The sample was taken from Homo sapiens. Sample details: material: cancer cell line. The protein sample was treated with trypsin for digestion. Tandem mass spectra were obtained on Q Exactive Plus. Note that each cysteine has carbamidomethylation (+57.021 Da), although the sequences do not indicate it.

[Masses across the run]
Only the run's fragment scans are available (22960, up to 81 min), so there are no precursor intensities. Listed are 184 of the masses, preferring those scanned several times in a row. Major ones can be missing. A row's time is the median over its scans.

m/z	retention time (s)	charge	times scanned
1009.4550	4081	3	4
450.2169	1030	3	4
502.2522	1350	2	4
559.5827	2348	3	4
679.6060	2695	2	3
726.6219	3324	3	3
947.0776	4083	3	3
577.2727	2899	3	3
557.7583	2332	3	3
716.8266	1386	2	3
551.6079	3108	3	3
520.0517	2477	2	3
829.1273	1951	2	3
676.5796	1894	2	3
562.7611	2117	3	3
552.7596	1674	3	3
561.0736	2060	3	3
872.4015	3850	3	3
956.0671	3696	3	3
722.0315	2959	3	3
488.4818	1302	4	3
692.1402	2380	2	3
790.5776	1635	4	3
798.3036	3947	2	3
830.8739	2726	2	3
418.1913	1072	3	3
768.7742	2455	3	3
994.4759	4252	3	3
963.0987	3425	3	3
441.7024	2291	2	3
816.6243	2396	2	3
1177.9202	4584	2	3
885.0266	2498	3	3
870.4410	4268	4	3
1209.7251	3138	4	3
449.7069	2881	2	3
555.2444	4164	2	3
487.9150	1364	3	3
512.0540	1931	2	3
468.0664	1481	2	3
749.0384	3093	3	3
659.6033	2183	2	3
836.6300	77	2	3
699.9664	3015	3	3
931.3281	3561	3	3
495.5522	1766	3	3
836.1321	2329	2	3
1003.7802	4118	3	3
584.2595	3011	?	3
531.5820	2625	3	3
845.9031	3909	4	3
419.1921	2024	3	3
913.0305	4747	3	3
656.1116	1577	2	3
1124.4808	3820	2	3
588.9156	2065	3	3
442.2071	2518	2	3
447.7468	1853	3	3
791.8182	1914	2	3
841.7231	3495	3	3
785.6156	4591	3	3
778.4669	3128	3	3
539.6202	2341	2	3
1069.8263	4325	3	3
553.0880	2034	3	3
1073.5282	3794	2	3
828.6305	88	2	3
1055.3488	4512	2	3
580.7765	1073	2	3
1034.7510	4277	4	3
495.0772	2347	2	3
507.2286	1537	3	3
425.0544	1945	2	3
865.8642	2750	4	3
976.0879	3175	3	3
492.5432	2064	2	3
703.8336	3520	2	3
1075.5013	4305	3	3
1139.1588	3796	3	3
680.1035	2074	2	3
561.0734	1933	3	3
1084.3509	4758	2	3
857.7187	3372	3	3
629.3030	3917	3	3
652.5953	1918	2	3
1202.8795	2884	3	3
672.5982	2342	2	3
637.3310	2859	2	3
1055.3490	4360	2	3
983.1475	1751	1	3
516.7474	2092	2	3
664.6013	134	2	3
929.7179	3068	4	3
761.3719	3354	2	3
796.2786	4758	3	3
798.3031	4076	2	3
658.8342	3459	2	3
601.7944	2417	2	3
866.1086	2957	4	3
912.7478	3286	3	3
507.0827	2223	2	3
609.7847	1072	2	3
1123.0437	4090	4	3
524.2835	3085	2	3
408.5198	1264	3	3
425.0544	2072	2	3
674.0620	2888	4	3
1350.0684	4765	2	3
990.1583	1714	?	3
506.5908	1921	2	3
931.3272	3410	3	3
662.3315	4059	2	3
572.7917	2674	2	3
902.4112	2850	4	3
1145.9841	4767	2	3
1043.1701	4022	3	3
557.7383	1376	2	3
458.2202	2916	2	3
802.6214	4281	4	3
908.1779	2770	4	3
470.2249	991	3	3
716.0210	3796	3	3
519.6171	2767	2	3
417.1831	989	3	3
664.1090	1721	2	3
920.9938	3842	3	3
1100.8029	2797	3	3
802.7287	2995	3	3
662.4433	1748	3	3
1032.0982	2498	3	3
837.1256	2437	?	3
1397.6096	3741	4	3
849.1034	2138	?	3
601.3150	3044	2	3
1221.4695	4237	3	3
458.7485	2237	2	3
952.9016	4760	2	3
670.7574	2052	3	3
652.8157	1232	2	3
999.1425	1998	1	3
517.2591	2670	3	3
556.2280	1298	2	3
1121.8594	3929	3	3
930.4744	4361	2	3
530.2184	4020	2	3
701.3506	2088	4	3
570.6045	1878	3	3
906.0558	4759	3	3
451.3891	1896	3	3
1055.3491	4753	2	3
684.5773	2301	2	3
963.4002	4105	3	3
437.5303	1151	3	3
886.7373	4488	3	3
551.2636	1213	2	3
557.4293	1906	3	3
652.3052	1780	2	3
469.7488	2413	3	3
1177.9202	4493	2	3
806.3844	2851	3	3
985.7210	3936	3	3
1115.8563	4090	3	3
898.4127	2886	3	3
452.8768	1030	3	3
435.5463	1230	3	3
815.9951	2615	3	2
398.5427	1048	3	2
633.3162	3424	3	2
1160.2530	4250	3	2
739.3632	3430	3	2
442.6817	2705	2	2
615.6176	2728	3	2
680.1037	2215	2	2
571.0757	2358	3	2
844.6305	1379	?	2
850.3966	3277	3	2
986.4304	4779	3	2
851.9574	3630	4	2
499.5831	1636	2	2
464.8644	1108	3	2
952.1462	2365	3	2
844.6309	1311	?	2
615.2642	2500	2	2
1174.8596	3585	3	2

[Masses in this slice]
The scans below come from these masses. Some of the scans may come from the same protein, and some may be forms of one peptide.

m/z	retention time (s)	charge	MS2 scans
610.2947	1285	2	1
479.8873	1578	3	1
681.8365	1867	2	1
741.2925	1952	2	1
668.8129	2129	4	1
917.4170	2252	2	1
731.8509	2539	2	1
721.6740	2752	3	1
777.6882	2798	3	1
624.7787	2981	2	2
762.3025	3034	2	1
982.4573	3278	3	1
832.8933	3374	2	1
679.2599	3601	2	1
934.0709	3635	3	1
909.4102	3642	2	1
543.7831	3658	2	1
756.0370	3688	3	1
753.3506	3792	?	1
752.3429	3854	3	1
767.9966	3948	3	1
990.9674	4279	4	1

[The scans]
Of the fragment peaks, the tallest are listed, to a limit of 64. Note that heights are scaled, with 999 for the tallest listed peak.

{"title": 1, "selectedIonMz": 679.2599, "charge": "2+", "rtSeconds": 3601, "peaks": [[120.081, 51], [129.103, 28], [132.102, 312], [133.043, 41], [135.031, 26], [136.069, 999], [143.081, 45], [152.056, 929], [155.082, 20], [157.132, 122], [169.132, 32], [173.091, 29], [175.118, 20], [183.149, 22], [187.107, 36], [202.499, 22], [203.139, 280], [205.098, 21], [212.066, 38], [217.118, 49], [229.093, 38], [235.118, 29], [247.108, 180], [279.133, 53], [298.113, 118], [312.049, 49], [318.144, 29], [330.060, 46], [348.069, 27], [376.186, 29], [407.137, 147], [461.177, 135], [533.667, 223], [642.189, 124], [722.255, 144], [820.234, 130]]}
Fragment annotation: 132.102 [y1], 133.043 [imm(C(cam))], 203.139 [y2], 212.066 [b2-17], 229.093 [b2], 298.113 [b3-98], 461.177 [b4-98], 642.189 [b5-18], 722.255 [b6-98], 820.234 [b6]
Interpretation: NNS[Phospho]YTCYTAAI - 95%
Protein: Sodium-dependent phosphate transporter 2 (SLC20A2, Q08357)

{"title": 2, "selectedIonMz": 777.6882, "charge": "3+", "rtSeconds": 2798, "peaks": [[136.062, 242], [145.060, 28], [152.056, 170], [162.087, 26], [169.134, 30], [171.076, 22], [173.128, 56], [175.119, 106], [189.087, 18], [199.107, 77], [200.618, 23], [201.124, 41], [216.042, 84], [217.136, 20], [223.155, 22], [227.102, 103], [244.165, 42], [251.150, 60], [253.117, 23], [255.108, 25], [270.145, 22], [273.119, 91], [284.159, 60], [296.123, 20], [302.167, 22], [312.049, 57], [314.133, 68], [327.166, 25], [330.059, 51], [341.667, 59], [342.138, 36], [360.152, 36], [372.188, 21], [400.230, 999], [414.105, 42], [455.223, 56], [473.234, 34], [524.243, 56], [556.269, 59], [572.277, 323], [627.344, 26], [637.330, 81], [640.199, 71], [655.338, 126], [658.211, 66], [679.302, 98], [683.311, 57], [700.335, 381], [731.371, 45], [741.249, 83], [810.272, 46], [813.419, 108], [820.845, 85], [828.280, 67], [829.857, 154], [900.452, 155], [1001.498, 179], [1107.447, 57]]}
Fragment annotation: 145.060 [b2], 171.076 [int(TS-18)], 173.128 [int(SL-28)], 175.119 [y1], 189.087 [int(TS)], 199.107 [int(PE-28)], 200.618 [y3^2], 201.124 [int(SL)], 227.102 [int(PE)], 255.108 [b3-18], 273.119 [b3], 341.667 [y6-18^2], 342.138 [b4-18], 360.152 [b4], 400.230 [y3], 455.223 [b5-18], 473.234 [b5], 556.269 [b6-18], 572.277 [y5], 655.338 [b7-18], 658.211 [int(PES[Phospho]TY)], 683.311 [y6-17], 700.335 [y6], 813.419 [y7], 820.845 [y14-18^2], 829.857 [y14^2], 900.452 [y8], 1001.498 [y9]
Interpretation: SGQSLTVPES[Phospho]TYTSIQGDPQR - 40% / SGQSLTVPESTY[Phospho]TSIQGDPQR - 40% / SGQSLTVPEST[Phospho]YTSIQGDPQR - 20%
Same sequence; the site is what is uncertain.
Protein: Phosphoprotein associated with glycosphingolipid-enriched microdomains 1 (PAG1, Q9NWQ8)

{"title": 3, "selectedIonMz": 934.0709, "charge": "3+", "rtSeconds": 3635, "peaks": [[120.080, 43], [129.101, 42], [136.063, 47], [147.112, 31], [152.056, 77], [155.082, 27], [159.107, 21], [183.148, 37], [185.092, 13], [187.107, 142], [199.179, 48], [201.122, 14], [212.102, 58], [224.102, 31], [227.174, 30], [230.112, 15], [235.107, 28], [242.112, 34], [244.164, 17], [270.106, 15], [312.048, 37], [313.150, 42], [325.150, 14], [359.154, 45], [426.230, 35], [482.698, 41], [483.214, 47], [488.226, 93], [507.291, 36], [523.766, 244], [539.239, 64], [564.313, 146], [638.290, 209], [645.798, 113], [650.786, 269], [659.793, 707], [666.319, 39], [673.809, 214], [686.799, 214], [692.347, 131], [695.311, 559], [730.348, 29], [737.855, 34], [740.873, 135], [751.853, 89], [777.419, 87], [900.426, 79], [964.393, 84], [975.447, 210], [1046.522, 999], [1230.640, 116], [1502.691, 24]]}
Fragment annotation: no ion series assigned
Interpretation: no peptide assigned

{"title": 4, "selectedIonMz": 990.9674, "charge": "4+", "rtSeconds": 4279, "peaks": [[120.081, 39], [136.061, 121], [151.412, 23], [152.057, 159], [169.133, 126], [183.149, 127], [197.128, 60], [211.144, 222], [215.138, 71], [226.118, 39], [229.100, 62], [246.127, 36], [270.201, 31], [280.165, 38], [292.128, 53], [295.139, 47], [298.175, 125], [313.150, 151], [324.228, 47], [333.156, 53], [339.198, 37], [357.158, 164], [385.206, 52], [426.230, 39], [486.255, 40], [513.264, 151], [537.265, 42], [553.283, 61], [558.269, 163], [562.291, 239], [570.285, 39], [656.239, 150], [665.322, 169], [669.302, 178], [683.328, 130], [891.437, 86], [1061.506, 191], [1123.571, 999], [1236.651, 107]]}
Fragment annotation: no ion series assigned
Interpretation: unassigned

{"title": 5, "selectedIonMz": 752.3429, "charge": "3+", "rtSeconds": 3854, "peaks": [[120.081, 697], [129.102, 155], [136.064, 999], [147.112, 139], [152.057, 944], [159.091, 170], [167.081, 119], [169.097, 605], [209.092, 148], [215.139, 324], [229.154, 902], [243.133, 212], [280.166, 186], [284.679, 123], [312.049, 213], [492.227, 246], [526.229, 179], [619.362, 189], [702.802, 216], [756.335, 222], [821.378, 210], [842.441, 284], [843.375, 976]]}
Fragment annotation: 129.102 [y1-18], 147.112 [y1], 209.092 [b2], 492.227 [y4], 756.335 [y6], 821.378 [b7], 843.375 [y7]
Interpretation: [Gln->pyro-Glu]-QPLEQNQTIS[Phospho]PLSTYEESK - 75% / [Gln->pyro-Glu]-QPLEQNQT[Phospho]ISPLSTYEESK - 10%
Same sequence; the site is what is uncertain.
Protein: Zinc finger protein 148 (ZNF148, Q9UQR1)

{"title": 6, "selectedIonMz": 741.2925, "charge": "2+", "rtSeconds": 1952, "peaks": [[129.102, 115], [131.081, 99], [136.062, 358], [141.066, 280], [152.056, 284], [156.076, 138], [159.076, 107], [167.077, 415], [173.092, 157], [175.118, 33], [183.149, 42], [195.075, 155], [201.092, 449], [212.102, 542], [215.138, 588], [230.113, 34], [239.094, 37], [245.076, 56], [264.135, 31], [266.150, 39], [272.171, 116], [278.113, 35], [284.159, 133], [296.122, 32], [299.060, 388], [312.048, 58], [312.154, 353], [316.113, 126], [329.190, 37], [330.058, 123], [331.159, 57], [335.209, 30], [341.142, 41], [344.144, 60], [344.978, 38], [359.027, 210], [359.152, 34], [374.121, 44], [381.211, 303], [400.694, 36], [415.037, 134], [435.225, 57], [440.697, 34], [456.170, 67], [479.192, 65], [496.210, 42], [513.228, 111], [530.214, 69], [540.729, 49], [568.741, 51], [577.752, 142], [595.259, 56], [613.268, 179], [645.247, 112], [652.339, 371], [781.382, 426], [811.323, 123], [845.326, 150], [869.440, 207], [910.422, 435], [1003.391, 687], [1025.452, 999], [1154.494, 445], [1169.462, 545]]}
Fragment annotation: 131.081 [a2], 141.066 [b2-18], 159.076 [b2], 173.092 [int(TA)], 212.102 [b3-18], 215.138 [y2], 230.113 [b3], 245.076 [int(ED)], 284.159 [y3-98], 316.113 [int(AED)], 331.159 [a4], 341.142 [b4-18], 359.152 [b4], 381.211 [y4-98], 456.170 [b5-18], 479.192 [y4], 513.228 [y9-98^2], 577.752 [y10-98^2], 613.268 [y11-98^2], 652.339 [y6-98], 781.382 [y7-98], 910.422 [y8-98], 1003.391 [b9], 1025.452 [y9-98], 1154.494 [y10-98], 1169.462 [b11-98]
Interpretation: GTAEDEERDPS[Phospho]PV - 99%
Protein: GPALPP motifs-containing protein 1 (GPALPP1, Q8IXQ4)

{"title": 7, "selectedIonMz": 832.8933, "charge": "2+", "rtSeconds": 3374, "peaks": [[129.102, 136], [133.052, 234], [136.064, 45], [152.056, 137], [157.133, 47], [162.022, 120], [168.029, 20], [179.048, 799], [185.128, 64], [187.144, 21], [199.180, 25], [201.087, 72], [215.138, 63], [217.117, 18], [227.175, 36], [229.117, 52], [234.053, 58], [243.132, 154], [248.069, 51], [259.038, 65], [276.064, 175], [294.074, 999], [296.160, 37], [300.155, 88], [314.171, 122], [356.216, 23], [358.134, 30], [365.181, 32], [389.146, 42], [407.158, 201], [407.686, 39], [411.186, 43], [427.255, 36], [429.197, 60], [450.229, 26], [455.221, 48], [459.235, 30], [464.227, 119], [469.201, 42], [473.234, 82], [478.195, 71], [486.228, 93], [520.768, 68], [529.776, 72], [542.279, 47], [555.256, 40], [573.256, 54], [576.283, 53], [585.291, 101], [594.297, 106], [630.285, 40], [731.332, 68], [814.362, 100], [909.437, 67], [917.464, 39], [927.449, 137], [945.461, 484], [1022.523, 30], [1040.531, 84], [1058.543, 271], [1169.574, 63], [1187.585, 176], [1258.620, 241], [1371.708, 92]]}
Fragment annotation: 157.133 [int(AL-28)], 179.048 [y1], 185.128 [int(AL)], 187.144 [int(TL-28)], 199.180 [int(LL-28)], 201.087 [int(EA)], 215.138 [int(TL)], 227.175 [int(LL)], 229.117 [int(LD)], 243.132 [int(LE)], 276.064 [y2-18], 294.074 [y2], 296.160 [int(LEA-18)], 300.155 [int(ALD)], 314.171 [int(LEA)], 356.216 [int(LLE)], 358.134 [int(DGNA)], 389.146 [y3-18], 407.158 [y3], 407.686 [b9-18^2], 427.255 [int(LLEA)], 429.197 [int(EALD)], 464.227 [b10-18^2], 469.201 [b5-17], 473.234 [b10^2], 478.195 [y4], 486.228 [b5], 520.768 [b11-18^2], 529.776 [b11^2], 555.256 [b6-18], 573.256 [b6], 585.291 [b12-18^2], 594.297 [b12^2], 630.285 [b7], 731.332 [b8], 814.362 [b9-18], 917.464 [a10], 927.449 [b10-18], 945.461 [b10], 1040.531 [b11-18], 1058.543 [b11], 1169.574 [b12-18], 1187.585 [b12], 1258.620 [b13], 1371.708 [b14]
Interpretation: KDGNASGTTLLEALDC - 99%
Protein: Elongation factor 1-alpha 1 (EEF1A1, P68104) (or a close relative)

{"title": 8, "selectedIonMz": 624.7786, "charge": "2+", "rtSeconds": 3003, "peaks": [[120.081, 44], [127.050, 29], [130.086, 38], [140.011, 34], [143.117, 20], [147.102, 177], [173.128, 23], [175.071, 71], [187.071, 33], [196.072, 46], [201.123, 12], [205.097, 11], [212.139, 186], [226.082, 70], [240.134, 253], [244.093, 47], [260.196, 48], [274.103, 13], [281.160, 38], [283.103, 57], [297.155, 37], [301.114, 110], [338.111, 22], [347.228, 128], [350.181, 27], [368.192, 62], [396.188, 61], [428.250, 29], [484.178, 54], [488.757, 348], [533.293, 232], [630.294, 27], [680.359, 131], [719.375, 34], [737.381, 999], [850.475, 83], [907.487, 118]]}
Fragment annotation: 120.081 [imm(F)], 130.086 [y1-17], 173.128 [int(SL-28)], 175.071 [b2], 187.071 [int(GE)], 201.123 [int(SL)], 205.097 [int(GF)], 244.093 [b3-98], 260.196 [y2], 274.103 [int(GES)], 301.114 [b4-98], 338.111 [int(S[Phospho]GI)], 347.228 [y3], 488.757 [y10-98^2], 533.293 [y5], 680.359 [y6], 719.375 [y7-18], 737.381 [y7], 907.487 [y9]
Interpretation: SSS[Phospho]GIGFGESLK - 98%
Protein: Nuclear pore complex protein Nup153 (NUP153, P49790)

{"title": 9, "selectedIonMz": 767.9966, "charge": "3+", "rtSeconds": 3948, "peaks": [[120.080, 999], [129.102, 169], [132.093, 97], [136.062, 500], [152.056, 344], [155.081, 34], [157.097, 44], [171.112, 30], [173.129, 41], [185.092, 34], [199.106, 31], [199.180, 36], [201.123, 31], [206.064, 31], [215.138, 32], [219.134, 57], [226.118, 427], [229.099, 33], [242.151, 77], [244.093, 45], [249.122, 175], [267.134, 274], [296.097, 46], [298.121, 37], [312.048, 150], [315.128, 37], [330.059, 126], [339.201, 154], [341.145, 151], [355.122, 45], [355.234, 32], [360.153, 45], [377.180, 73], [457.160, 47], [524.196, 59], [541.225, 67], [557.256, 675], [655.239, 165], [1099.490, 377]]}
Fragment annotation: 120.080 [imm(F)], 229.099 [int(PM)], 242.151 [int(LQ)], 244.093 [int(EN)], 249.122 [y2-18], 267.134 [y2], 296.097 [b2], 315.128 [int(ENA)], 341.145 [int(PEN)], 355.234 [int(LLQ)], 377.180 [y3-18], 524.196 [b4], 541.225 [int(PENAE)], 557.256 [b5-98], 655.239 [b5]
Interpretation: KS[Phospho]PMMPENAENEGDALLQFT - 60%
Protein: FAS-associated factor 1 (FAF1, Q9UNN5), if the peptide is right

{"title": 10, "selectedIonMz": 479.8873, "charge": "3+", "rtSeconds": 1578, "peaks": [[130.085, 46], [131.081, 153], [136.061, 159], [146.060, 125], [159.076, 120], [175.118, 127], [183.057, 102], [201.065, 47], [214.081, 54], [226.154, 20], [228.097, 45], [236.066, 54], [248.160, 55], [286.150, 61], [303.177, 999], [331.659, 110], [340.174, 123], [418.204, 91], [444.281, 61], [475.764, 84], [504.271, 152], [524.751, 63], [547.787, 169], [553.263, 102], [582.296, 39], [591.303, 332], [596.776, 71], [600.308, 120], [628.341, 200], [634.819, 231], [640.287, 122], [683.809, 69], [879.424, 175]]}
Fragment annotation: 131.081 [a2], 159.076 [b2], 175.118 [y1], 228.097 [b3-18], 286.150 [y2-17], 303.177 [y2], 418.204 [y3], 475.764 [y8-98^2], 504.271 [y9-98^2], 524.751 [y8^2], 547.787 [y10-98^2], 553.263 [y9^2], 591.303 [y11-98^2], 596.776 [y10^2], 628.341 [y5], 634.819 [y12-98^2], 640.287 [y11^2], 683.809 [y12^2]
Interpretation: ASSSGPRS[Phospho]PLDQR - 99%
Protein: Chromodomain-helicase-DNA-binding protein 1 (CHD1, O14646)

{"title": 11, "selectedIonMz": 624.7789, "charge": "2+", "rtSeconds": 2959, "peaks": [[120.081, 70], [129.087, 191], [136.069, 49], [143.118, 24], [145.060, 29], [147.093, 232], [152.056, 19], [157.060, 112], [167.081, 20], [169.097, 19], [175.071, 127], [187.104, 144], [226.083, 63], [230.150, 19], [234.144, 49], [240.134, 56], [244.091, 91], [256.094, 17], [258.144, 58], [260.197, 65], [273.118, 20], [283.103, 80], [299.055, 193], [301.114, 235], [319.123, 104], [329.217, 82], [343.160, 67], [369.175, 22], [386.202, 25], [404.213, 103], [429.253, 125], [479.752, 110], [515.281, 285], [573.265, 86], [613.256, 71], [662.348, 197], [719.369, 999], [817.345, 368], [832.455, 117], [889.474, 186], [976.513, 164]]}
Fragment annotation: 120.081 [imm(F)], 145.060 [int(SG)], 157.060 [b2-18], 175.071 [b2], 240.134 [int(SGI-18)], 244.091 [b3-18], 258.144 [int(SGI)], 260.197 [y2], 301.114 [b4-18], 319.123 [b4], 329.217 [y3-98], 515.281 [y5-98], 613.256 [y5], 662.348 [y6-98], 719.369 [y7-98], 817.345 [y7], 832.455 [y8-98], 889.474 [y9-98], 976.513 [y10-98]
Interpretation: SSSGIGFGES[Phospho]LK - 99%
Protein: Nuclear pore complex protein Nup153 (NUP153, P49790)

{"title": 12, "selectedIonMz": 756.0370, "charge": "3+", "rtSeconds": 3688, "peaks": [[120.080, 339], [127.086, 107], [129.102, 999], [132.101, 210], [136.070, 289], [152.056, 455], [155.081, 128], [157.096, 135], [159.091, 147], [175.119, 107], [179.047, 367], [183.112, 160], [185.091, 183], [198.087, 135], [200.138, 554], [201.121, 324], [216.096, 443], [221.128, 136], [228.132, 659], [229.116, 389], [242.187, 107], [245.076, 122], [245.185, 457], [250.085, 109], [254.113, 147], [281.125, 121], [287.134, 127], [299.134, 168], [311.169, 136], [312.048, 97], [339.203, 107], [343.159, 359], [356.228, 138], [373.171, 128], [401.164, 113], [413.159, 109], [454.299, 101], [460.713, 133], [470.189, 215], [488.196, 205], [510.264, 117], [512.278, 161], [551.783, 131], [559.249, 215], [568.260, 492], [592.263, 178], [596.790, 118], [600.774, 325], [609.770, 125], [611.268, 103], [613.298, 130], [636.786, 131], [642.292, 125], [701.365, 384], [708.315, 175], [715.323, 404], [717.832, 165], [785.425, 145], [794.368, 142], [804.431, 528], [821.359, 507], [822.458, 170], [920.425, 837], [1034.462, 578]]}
Fragment annotation: 132.101 [y1], 198.087 [int(ASG-18)], 216.096 [int(ASG)], 242.187 [b2], 245.185 [y2], 311.169 [int(PNV)], 339.203 [b3-17], 343.159 [int(DLN)], 356.228 [b3], 373.171 [int(SGVE)], 401.164 [int(GVED)], 454.299 [y4-18], 460.713 [b8^2], 512.278 [b5-98], 559.249 [b10-18^2], 568.260 [b10^2], 609.770 [b11-18^2], 821.359 [b7], 822.458 [b8-98], 920.425 [b8], 1034.462 [b9]
Interpretation: KINSS[Phospho]PNVNTTASGVEDLNII - 70% / KINS[Phospho]SPNVNTTASGVEDLNII - 20%
Same sequence; the site is what is uncertain.
Protein: General transcription factor II-I (GTF2I, P78347)

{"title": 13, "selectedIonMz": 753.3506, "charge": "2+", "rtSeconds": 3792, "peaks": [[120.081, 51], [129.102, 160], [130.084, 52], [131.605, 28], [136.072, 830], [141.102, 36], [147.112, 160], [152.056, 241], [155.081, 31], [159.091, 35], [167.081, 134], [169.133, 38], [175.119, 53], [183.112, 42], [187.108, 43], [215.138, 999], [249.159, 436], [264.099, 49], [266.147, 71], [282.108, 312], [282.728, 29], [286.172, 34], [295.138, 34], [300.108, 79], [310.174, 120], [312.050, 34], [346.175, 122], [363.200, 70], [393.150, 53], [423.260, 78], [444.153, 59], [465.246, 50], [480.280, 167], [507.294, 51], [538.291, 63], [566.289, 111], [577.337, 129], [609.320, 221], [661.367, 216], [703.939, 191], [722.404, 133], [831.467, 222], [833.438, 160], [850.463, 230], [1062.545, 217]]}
Fragment annotation: 129.102 [y1-18], 130.084 [y1-17], 147.112 [y1], 249.159 [a2], 310.174 [y2], 346.175 [b3-98], 423.260 [y3], 444.153 [b3], 538.291 [y4], 566.289 [y10-98^2], 609.320 [y5], 722.404 [y6], 833.438 [y7-17], 850.463 [y7], 1062.545 [y9]
Interpretation: YIS[Phospho]PDQLADLYK - 99%
Protein: Alpha-enolase (ENO1, P06733)

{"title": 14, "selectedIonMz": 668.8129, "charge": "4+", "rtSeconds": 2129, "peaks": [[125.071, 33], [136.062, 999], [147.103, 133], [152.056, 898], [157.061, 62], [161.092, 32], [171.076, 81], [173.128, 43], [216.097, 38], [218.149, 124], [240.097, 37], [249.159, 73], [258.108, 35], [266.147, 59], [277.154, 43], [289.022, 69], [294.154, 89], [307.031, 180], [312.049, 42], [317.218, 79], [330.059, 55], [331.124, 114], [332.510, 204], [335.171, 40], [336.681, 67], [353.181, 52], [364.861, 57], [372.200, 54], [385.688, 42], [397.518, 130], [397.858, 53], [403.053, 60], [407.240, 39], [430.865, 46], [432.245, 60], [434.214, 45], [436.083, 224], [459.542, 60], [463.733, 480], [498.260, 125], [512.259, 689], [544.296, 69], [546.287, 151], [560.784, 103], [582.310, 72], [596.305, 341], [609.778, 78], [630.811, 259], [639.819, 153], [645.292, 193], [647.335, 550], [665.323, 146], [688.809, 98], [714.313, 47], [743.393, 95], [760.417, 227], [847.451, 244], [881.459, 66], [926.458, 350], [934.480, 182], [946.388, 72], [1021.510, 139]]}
Fragment annotation: 216.097 [int(TN)], 218.149 [y2], 294.154 [b3], 317.218 [y3], 331.124 [int(TND)], 336.681 [b6^2], 353.181 [int(PPAS)], 372.200 [b7^2], 407.240 [b4], 432.245 [y4], 459.542 [b14^3], 463.733 [b10-98^2], 512.259 [b11-98^2], 544.296 [b5], 546.287 [y5], 560.784 [b12-98^2], 596.305 [b13-98^2], 609.778 [b12^2], 639.819 [b14-98^2], 645.292 [b13^2], 647.335 [y6], 688.809 [b14^2], 743.393 [b7], 760.417 [y7], 847.451 [y8], 926.458 [b10-98], 934.480 [y9], 1021.510 [y10]
Interpretation: GVHIHQAGGS[Phospho]PPASSTSSSSLTNDVAK - 99%
Protein: Regulatory-associated protein of mTOR (RPTOR, Q8N122)

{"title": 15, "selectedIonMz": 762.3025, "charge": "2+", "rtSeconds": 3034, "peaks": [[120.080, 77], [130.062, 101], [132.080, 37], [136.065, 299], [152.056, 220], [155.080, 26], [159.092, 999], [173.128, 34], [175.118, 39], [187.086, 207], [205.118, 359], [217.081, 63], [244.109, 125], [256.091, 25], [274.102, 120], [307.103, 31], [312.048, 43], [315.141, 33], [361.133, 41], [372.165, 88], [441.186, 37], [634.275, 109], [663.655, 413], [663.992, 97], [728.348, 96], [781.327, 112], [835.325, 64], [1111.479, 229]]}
Fragment annotation: 159.092 [imm(W)], 205.118 [y2], 217.081 [int(ES)], 244.109 [int(GW)], 256.091 [int(SGE-18)], 274.102 [int(SGE)], 315.141 [b3], 361.133 [int(SGES)], 372.165 [b4], 441.186 [b5-98], 728.348 [y7], 835.325 [b8-98], 1111.479 [y11-98]
Interpretation: AGWGS[Phospho]PCHLSGESV - 90%
Protein: Retinoic acid-induced protein 1 (RAI1, Q7Z5J4)

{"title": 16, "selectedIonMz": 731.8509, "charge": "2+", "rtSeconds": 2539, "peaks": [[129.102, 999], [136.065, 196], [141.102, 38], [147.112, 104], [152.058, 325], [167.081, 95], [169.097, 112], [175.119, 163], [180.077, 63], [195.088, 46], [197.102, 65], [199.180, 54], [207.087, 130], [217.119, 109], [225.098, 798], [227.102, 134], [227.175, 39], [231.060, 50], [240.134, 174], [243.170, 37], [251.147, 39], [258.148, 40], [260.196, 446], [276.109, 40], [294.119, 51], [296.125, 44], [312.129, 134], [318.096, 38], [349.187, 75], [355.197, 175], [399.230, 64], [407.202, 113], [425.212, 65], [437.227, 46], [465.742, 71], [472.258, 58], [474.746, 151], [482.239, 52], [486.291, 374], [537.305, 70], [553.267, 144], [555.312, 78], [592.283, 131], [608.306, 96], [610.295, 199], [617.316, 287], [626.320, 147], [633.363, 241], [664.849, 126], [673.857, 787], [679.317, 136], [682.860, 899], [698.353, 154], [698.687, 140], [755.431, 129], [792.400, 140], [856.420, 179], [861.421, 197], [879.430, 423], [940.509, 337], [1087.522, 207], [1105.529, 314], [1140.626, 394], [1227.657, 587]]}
Fragment annotation: 197.102 [a2], 207.087 [b2-18], 225.098 [b2], 227.102 [int(PE)], 243.170 [y2-17], 260.196 [y2], 294.119 [b3-18], 312.129 [b3], 355.197 [int(PEK)], 407.202 [b4-18], 425.212 [b4], 482.239 [b5], 486.291 [y4], 553.267 [b11-98^2], 555.312 [y5-98], 592.283 [b6-18], 610.295 [b6], 617.316 [b12-98^2], 679.317 [b7-18], 682.860 [precursor-98^2], 755.431 [y7-98], 792.400 [b8-18], 879.430 [b9-98], 940.509 [y9-98], 1105.529 [b11-98], 1140.626 [y11-98], 1227.657 [y12-98]
Interpretation: HSSLGQSLS[Phospho]PEKI - 75% / HSSLGQS[Phospho]LSPEKI - 20%
Same sequence; the site is what is uncertain.
Protein: Retroelement silencing factor 1 (RESF1, Q9HCM1)

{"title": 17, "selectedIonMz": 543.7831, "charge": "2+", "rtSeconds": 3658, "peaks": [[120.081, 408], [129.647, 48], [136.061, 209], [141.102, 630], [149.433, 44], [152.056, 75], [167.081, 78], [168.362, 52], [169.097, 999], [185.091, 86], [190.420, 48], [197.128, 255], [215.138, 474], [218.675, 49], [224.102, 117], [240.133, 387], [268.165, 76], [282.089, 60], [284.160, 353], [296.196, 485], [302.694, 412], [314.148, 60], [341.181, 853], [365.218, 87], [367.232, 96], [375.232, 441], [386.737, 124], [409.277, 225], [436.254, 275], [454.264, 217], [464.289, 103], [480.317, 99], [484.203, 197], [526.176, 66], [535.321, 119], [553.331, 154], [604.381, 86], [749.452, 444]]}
Fragment annotation: 141.102 [a2], 169.097 [b2], 197.128 [y2-18], 215.138 [y2], 240.133 [b3], 268.165 [int(APV)], 284.160 [y3-98], 296.196 [int(PVV)], 341.181 [y4-98], 365.218 [int(PAPV)], 367.232 [int(APVV)], 409.277 [int(PVVL)], 436.254 [b5], 454.264 [y5-98], 535.321 [b6], 553.331 [y6-98], 749.452 [y8-98]
Interpretation: APAPVVLGS[Phospho]PV - 99%
Protein: Zinc finger protein 574 (ZNF574, Q6ZN55)

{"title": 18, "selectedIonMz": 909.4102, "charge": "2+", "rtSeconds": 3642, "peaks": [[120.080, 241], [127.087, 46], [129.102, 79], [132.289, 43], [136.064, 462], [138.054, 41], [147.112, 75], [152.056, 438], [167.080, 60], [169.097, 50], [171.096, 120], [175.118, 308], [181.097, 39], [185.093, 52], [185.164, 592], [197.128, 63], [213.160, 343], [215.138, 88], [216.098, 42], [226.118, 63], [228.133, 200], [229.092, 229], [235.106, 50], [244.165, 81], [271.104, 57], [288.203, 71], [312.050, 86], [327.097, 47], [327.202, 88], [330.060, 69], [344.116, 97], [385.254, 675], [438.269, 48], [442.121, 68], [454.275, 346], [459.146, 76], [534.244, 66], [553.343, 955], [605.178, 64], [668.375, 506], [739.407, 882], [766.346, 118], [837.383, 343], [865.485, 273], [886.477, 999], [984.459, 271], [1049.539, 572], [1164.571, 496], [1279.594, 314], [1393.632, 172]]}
Fragment annotation: 120.080 [imm(F)], 175.118 [y1], 185.164 [a2], 213.160 [b2], 228.133 [int(LN)], 229.092 [int(NN)], 288.203 [y2], 327.202 [b3], 344.116 [int(NND)], 385.254 [y3], 454.275 [y4-98], 459.146 [int(NNDD)], 534.244 [y4-18], 553.343 [y5-98], 668.375 [y6-98], 739.407 [y7-98], 766.346 [y6], 837.383 [y7], 886.477 [y8-98], 984.459 [y8], 1049.539 [y9-98], 1164.571 [y10-98], 1279.594 [y11-98], 1393.632 [y12-98]
Interpretation: VLNNDDYFADVS[Phospho]PLR - 99%
Protein: Lysine-rich nucleolar protein 1 (KNOP1, Q1ED39)

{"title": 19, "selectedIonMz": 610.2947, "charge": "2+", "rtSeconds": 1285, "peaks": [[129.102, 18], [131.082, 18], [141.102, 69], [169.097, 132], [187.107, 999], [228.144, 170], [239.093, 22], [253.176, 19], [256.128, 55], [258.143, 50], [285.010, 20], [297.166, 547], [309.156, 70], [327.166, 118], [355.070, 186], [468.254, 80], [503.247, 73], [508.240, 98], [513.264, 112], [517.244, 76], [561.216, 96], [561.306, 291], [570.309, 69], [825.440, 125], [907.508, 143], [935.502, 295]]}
Fragment annotation: 169.097 [y2-18], 187.107 [y2], 228.144 [b2], 256.128 [int(PAS)], 258.143 [y3], 297.166 [b3-98], 327.166 [y4-18], 468.254 [b10-98^2], 508.240 [b10-18^2], 513.264 [y6], 517.244 [b10^2], 561.216 [b5-18], 561.306 [precursor-98^2], 825.440 [y9], 935.502 [b10-98]
Interpretation: RAS[Phospho]PSKPASAPA - 90%
Protein: Microtubule-associated protein 4 (MAP4, P27816)

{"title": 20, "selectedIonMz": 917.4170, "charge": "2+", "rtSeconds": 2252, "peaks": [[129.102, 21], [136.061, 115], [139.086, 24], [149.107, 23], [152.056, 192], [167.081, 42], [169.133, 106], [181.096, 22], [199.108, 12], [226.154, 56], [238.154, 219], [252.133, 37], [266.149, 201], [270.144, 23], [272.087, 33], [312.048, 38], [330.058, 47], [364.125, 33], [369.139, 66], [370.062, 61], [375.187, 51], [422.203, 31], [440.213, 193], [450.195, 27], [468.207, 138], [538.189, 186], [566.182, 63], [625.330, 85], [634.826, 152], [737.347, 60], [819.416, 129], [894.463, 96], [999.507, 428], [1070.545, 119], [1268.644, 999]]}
Fragment annotation: 181.096 [int(PT-18)], 199.108 [int(PT)], 226.154 [int(PK)], 252.133 [int(PTA-18)], 270.144 [int(PTA)], 272.087 [b3-98], 364.125 [int(S[Phospho]PV)], 369.139 [b4-98], 370.062 [b3], 375.187 [y4], 468.207 [b5-98], 538.189 [a5], 566.182 [b5], 634.826 [y14^2], 737.347 [b8-98], 999.507 [y11], 1070.545 [y12], 1268.644 [y14]
Interpretation: SDS[Phospho]PVPTAPTSGGPKPSTA - 70% / S[Phospho]DSPVPTAPTSGGPKPSTA - 15%
Same sequence; the site is what is uncertain.
Protein: N(6)-adenosine-methyltransferase catalytic subunit METTL3 (METTL3, Q86U44)

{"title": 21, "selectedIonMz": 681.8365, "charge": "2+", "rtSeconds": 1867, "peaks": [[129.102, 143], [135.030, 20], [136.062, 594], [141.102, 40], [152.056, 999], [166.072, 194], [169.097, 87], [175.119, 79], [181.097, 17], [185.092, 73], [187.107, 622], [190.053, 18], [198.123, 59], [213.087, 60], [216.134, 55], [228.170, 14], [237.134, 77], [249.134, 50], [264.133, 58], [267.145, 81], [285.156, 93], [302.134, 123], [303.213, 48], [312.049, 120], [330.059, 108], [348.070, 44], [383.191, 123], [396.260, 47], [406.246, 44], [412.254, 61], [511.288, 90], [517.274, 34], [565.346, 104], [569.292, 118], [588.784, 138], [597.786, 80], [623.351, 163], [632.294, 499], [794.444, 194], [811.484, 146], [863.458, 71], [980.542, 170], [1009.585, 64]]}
Fragment annotation: 169.097 [y2-18], 187.107 [y2], 198.123 [b2-18], 216.134 [b2], 285.156 [b3-98], 302.134 [y3], 383.191 [y4-18], 396.260 [int(VKPA)], 412.254 [int(PSVK)], 569.292 [y6], 588.784 [b11^2], 980.542 [y10]
Interpretation: KSS[Phospho]PSVKPAVDPA - 70% / KS[Phospho]SPSVKPAVDPA - 5%
Same sequence; the site is what is uncertain.
Protein: Anamorsin (CIAPIN1, Q6FI81), if the peptide is right

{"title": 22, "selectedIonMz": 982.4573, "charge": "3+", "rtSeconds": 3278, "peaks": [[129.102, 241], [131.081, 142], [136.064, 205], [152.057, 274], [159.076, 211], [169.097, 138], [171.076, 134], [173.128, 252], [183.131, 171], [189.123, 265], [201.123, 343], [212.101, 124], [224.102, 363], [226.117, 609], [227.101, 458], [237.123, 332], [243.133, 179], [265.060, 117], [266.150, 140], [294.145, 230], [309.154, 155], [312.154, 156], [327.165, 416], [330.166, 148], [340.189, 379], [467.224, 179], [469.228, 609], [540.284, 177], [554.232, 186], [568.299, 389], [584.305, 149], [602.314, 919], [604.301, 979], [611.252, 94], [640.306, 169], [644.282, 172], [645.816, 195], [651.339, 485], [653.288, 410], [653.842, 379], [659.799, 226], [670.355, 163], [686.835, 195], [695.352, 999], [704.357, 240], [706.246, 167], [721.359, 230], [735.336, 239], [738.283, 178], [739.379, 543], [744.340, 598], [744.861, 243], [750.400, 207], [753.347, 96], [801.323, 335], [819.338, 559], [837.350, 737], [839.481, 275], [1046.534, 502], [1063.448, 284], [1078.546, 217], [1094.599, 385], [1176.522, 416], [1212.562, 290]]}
Fragment annotation: 131.081 [int(SA-28)], 159.076 [int(SA)], 173.128 [int(VT-28)], 189.123 [y2], 201.123 [int(VT)], 212.101 [int(PN)], 224.102 [b3-98], 226.117 [int(PQ)], 227.101 [int(PE)], 243.133 [int(EI)], 265.060 [b2], 309.154 [int(PQT-18)], 312.154 [int(EVT-18)], 327.165 [int(PQT)], 330.166 [int(EVT)], 340.189 [int(PEI)], 469.228 [int(PEIE)], 554.232 [int(PNNNN)], 568.299 [int(PEIEV)], 584.305 [y6-18], 602.314 [y6], 604.301 [b12-98^2], 640.306 [b7-98], 644.282 [b12-18^2], 653.288 [b12^2], 653.842 [b13-98^2], 704.357 [b14-98^2], 738.283 [b7], 739.379 [b8-98], 744.340 [b14-18^2], 753.347 [b14^2], 819.338 [b8-18], 837.350 [b8], 1063.448 [b10], 1078.546 [b11-98], 1176.522 [b11], 1212.562 [y12]
Interpretation: S[Phospho]PGSNSKVPEIEVTVEGPNNNNPQTSAV - 60% / SPGSNS[Phospho]KVPEIEVTVEGPNNNNPQTSAV - 15% / SPGS[Phospho]NSKVPEIEVTVEGPNNNNPQTSAV - 15%
Same sequence; the site is what is uncertain.
Protein: General transcription factor II-I (GTF2I, P78347)

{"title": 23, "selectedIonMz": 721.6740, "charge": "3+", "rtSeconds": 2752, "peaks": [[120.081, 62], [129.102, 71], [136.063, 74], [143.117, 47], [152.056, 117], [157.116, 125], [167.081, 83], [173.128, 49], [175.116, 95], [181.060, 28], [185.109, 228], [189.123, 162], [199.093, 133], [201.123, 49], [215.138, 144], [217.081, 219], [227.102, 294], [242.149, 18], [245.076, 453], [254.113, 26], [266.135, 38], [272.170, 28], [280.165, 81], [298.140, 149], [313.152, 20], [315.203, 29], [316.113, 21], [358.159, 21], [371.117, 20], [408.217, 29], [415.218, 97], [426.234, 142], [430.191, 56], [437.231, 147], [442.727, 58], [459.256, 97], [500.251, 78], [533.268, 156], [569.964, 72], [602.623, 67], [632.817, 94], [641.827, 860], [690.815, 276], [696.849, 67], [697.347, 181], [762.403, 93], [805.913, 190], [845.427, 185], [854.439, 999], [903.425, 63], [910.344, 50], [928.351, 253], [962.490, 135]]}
Fragment annotation: 173.128 [int(SL-28)], 175.116 [y1], 201.123 [int(SL)], 217.081 [a2], 242.149 [int(LQ)], 245.076 [b2], 313.152 [int(QPS)], 358.159 [b3], 426.234 [int(PSLQ)], 437.231 [y8^2], 500.251 [y10-98^2], 533.268 [y5], 602.623 [y17^3], 641.827 [y13-98^2], 690.815 [y13^2], 762.403 [y15-98^2], 805.913 [y16-98^2], 854.439 [y17-98^2], 903.425 [y17^2]
Interpretation: DELPSLQPSVGS[Phospho]PSRPSSSR - 85%
Protein: Striatin (STRN, O43815)

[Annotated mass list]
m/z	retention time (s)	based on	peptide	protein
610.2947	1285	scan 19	RAS[Phospho]PSKPASAPA	MAP4
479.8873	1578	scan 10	ASSSGPRS[Phospho]PLDQR	CHD1
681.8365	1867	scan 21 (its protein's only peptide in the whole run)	KSS[Phospho]PSVKPAVDPA (uncertain)	CIAPIN1, if the peptide is right (rests on one peptide)
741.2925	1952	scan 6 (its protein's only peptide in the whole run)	GTAEDEERDPS[Phospho]PV	GPALPP1 (rests on one peptide)
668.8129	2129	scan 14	GVHIHQAGGS[Phospho]PPASSTSSSSLTNDVAK	RPTOR
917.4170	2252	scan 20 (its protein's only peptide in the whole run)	SDS[Phospho]PVPTAPTSGGPKPSTA (site uncertain)	METTL3 (rests on one peptide)
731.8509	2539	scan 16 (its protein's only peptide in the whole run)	HSSLGQSLS[Phospho]PEKI (site uncertain)	RESF1 (rests on one peptide)
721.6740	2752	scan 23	DELPSLQPSVGS[Phospho]PSRPSSSR	STRN
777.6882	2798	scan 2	SGQSLTVPES[Phospho]TYTSIQGDPQR (site uncertain)	PAG1
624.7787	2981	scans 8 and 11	SSSGIGFGES[Phospho]LK	NUP153
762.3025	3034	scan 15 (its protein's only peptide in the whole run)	AGWGS[Phospho]PCHLSGESV	RAI1 (rests on one peptide)
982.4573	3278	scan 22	S[Phospho]PGSNSKVPEIEVTVEGPNNNNPQTSAV (site uncertain)	GTF2I
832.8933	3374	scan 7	KDGNASGTTLLEALDC	EEF1A1 (or a close relative)
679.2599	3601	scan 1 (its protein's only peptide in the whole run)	NNS[Phospho]YTCYTAAI	SLC20A2 (rests on one peptide)
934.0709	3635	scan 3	unknown	-
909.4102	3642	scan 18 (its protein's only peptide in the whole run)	VLNNDDYFADVS[Phospho]PLR	KNOP1 (rests on one peptide)
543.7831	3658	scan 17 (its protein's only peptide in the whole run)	APAPVVLGS[Phospho]PV	ZNF574 (rests on one peptide)
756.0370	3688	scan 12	KINSS[Phospho]PNVNTTASGVEDLNII (site uncertain)	GTF2I
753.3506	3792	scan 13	YIS[Phospho]PDQLADLYK	ENO1
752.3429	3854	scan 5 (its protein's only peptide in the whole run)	[Gln->pyro-Glu]-QPLEQNQTIS[Phospho]PLSTYEESK (site uncertain)	ZNF148 (rests on one peptide)
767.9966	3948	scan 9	KS[Phospho]PMMPENAENEGDALLQFT (uncertain)	FAF1, if the peptide is right
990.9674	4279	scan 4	unknown	-

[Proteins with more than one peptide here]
- Scans 12 and 22: 2 peptides of General transcription factor II-I (GTF2I, P78347). These scans cover residues 674-701 and 827-847 of its 998 residues.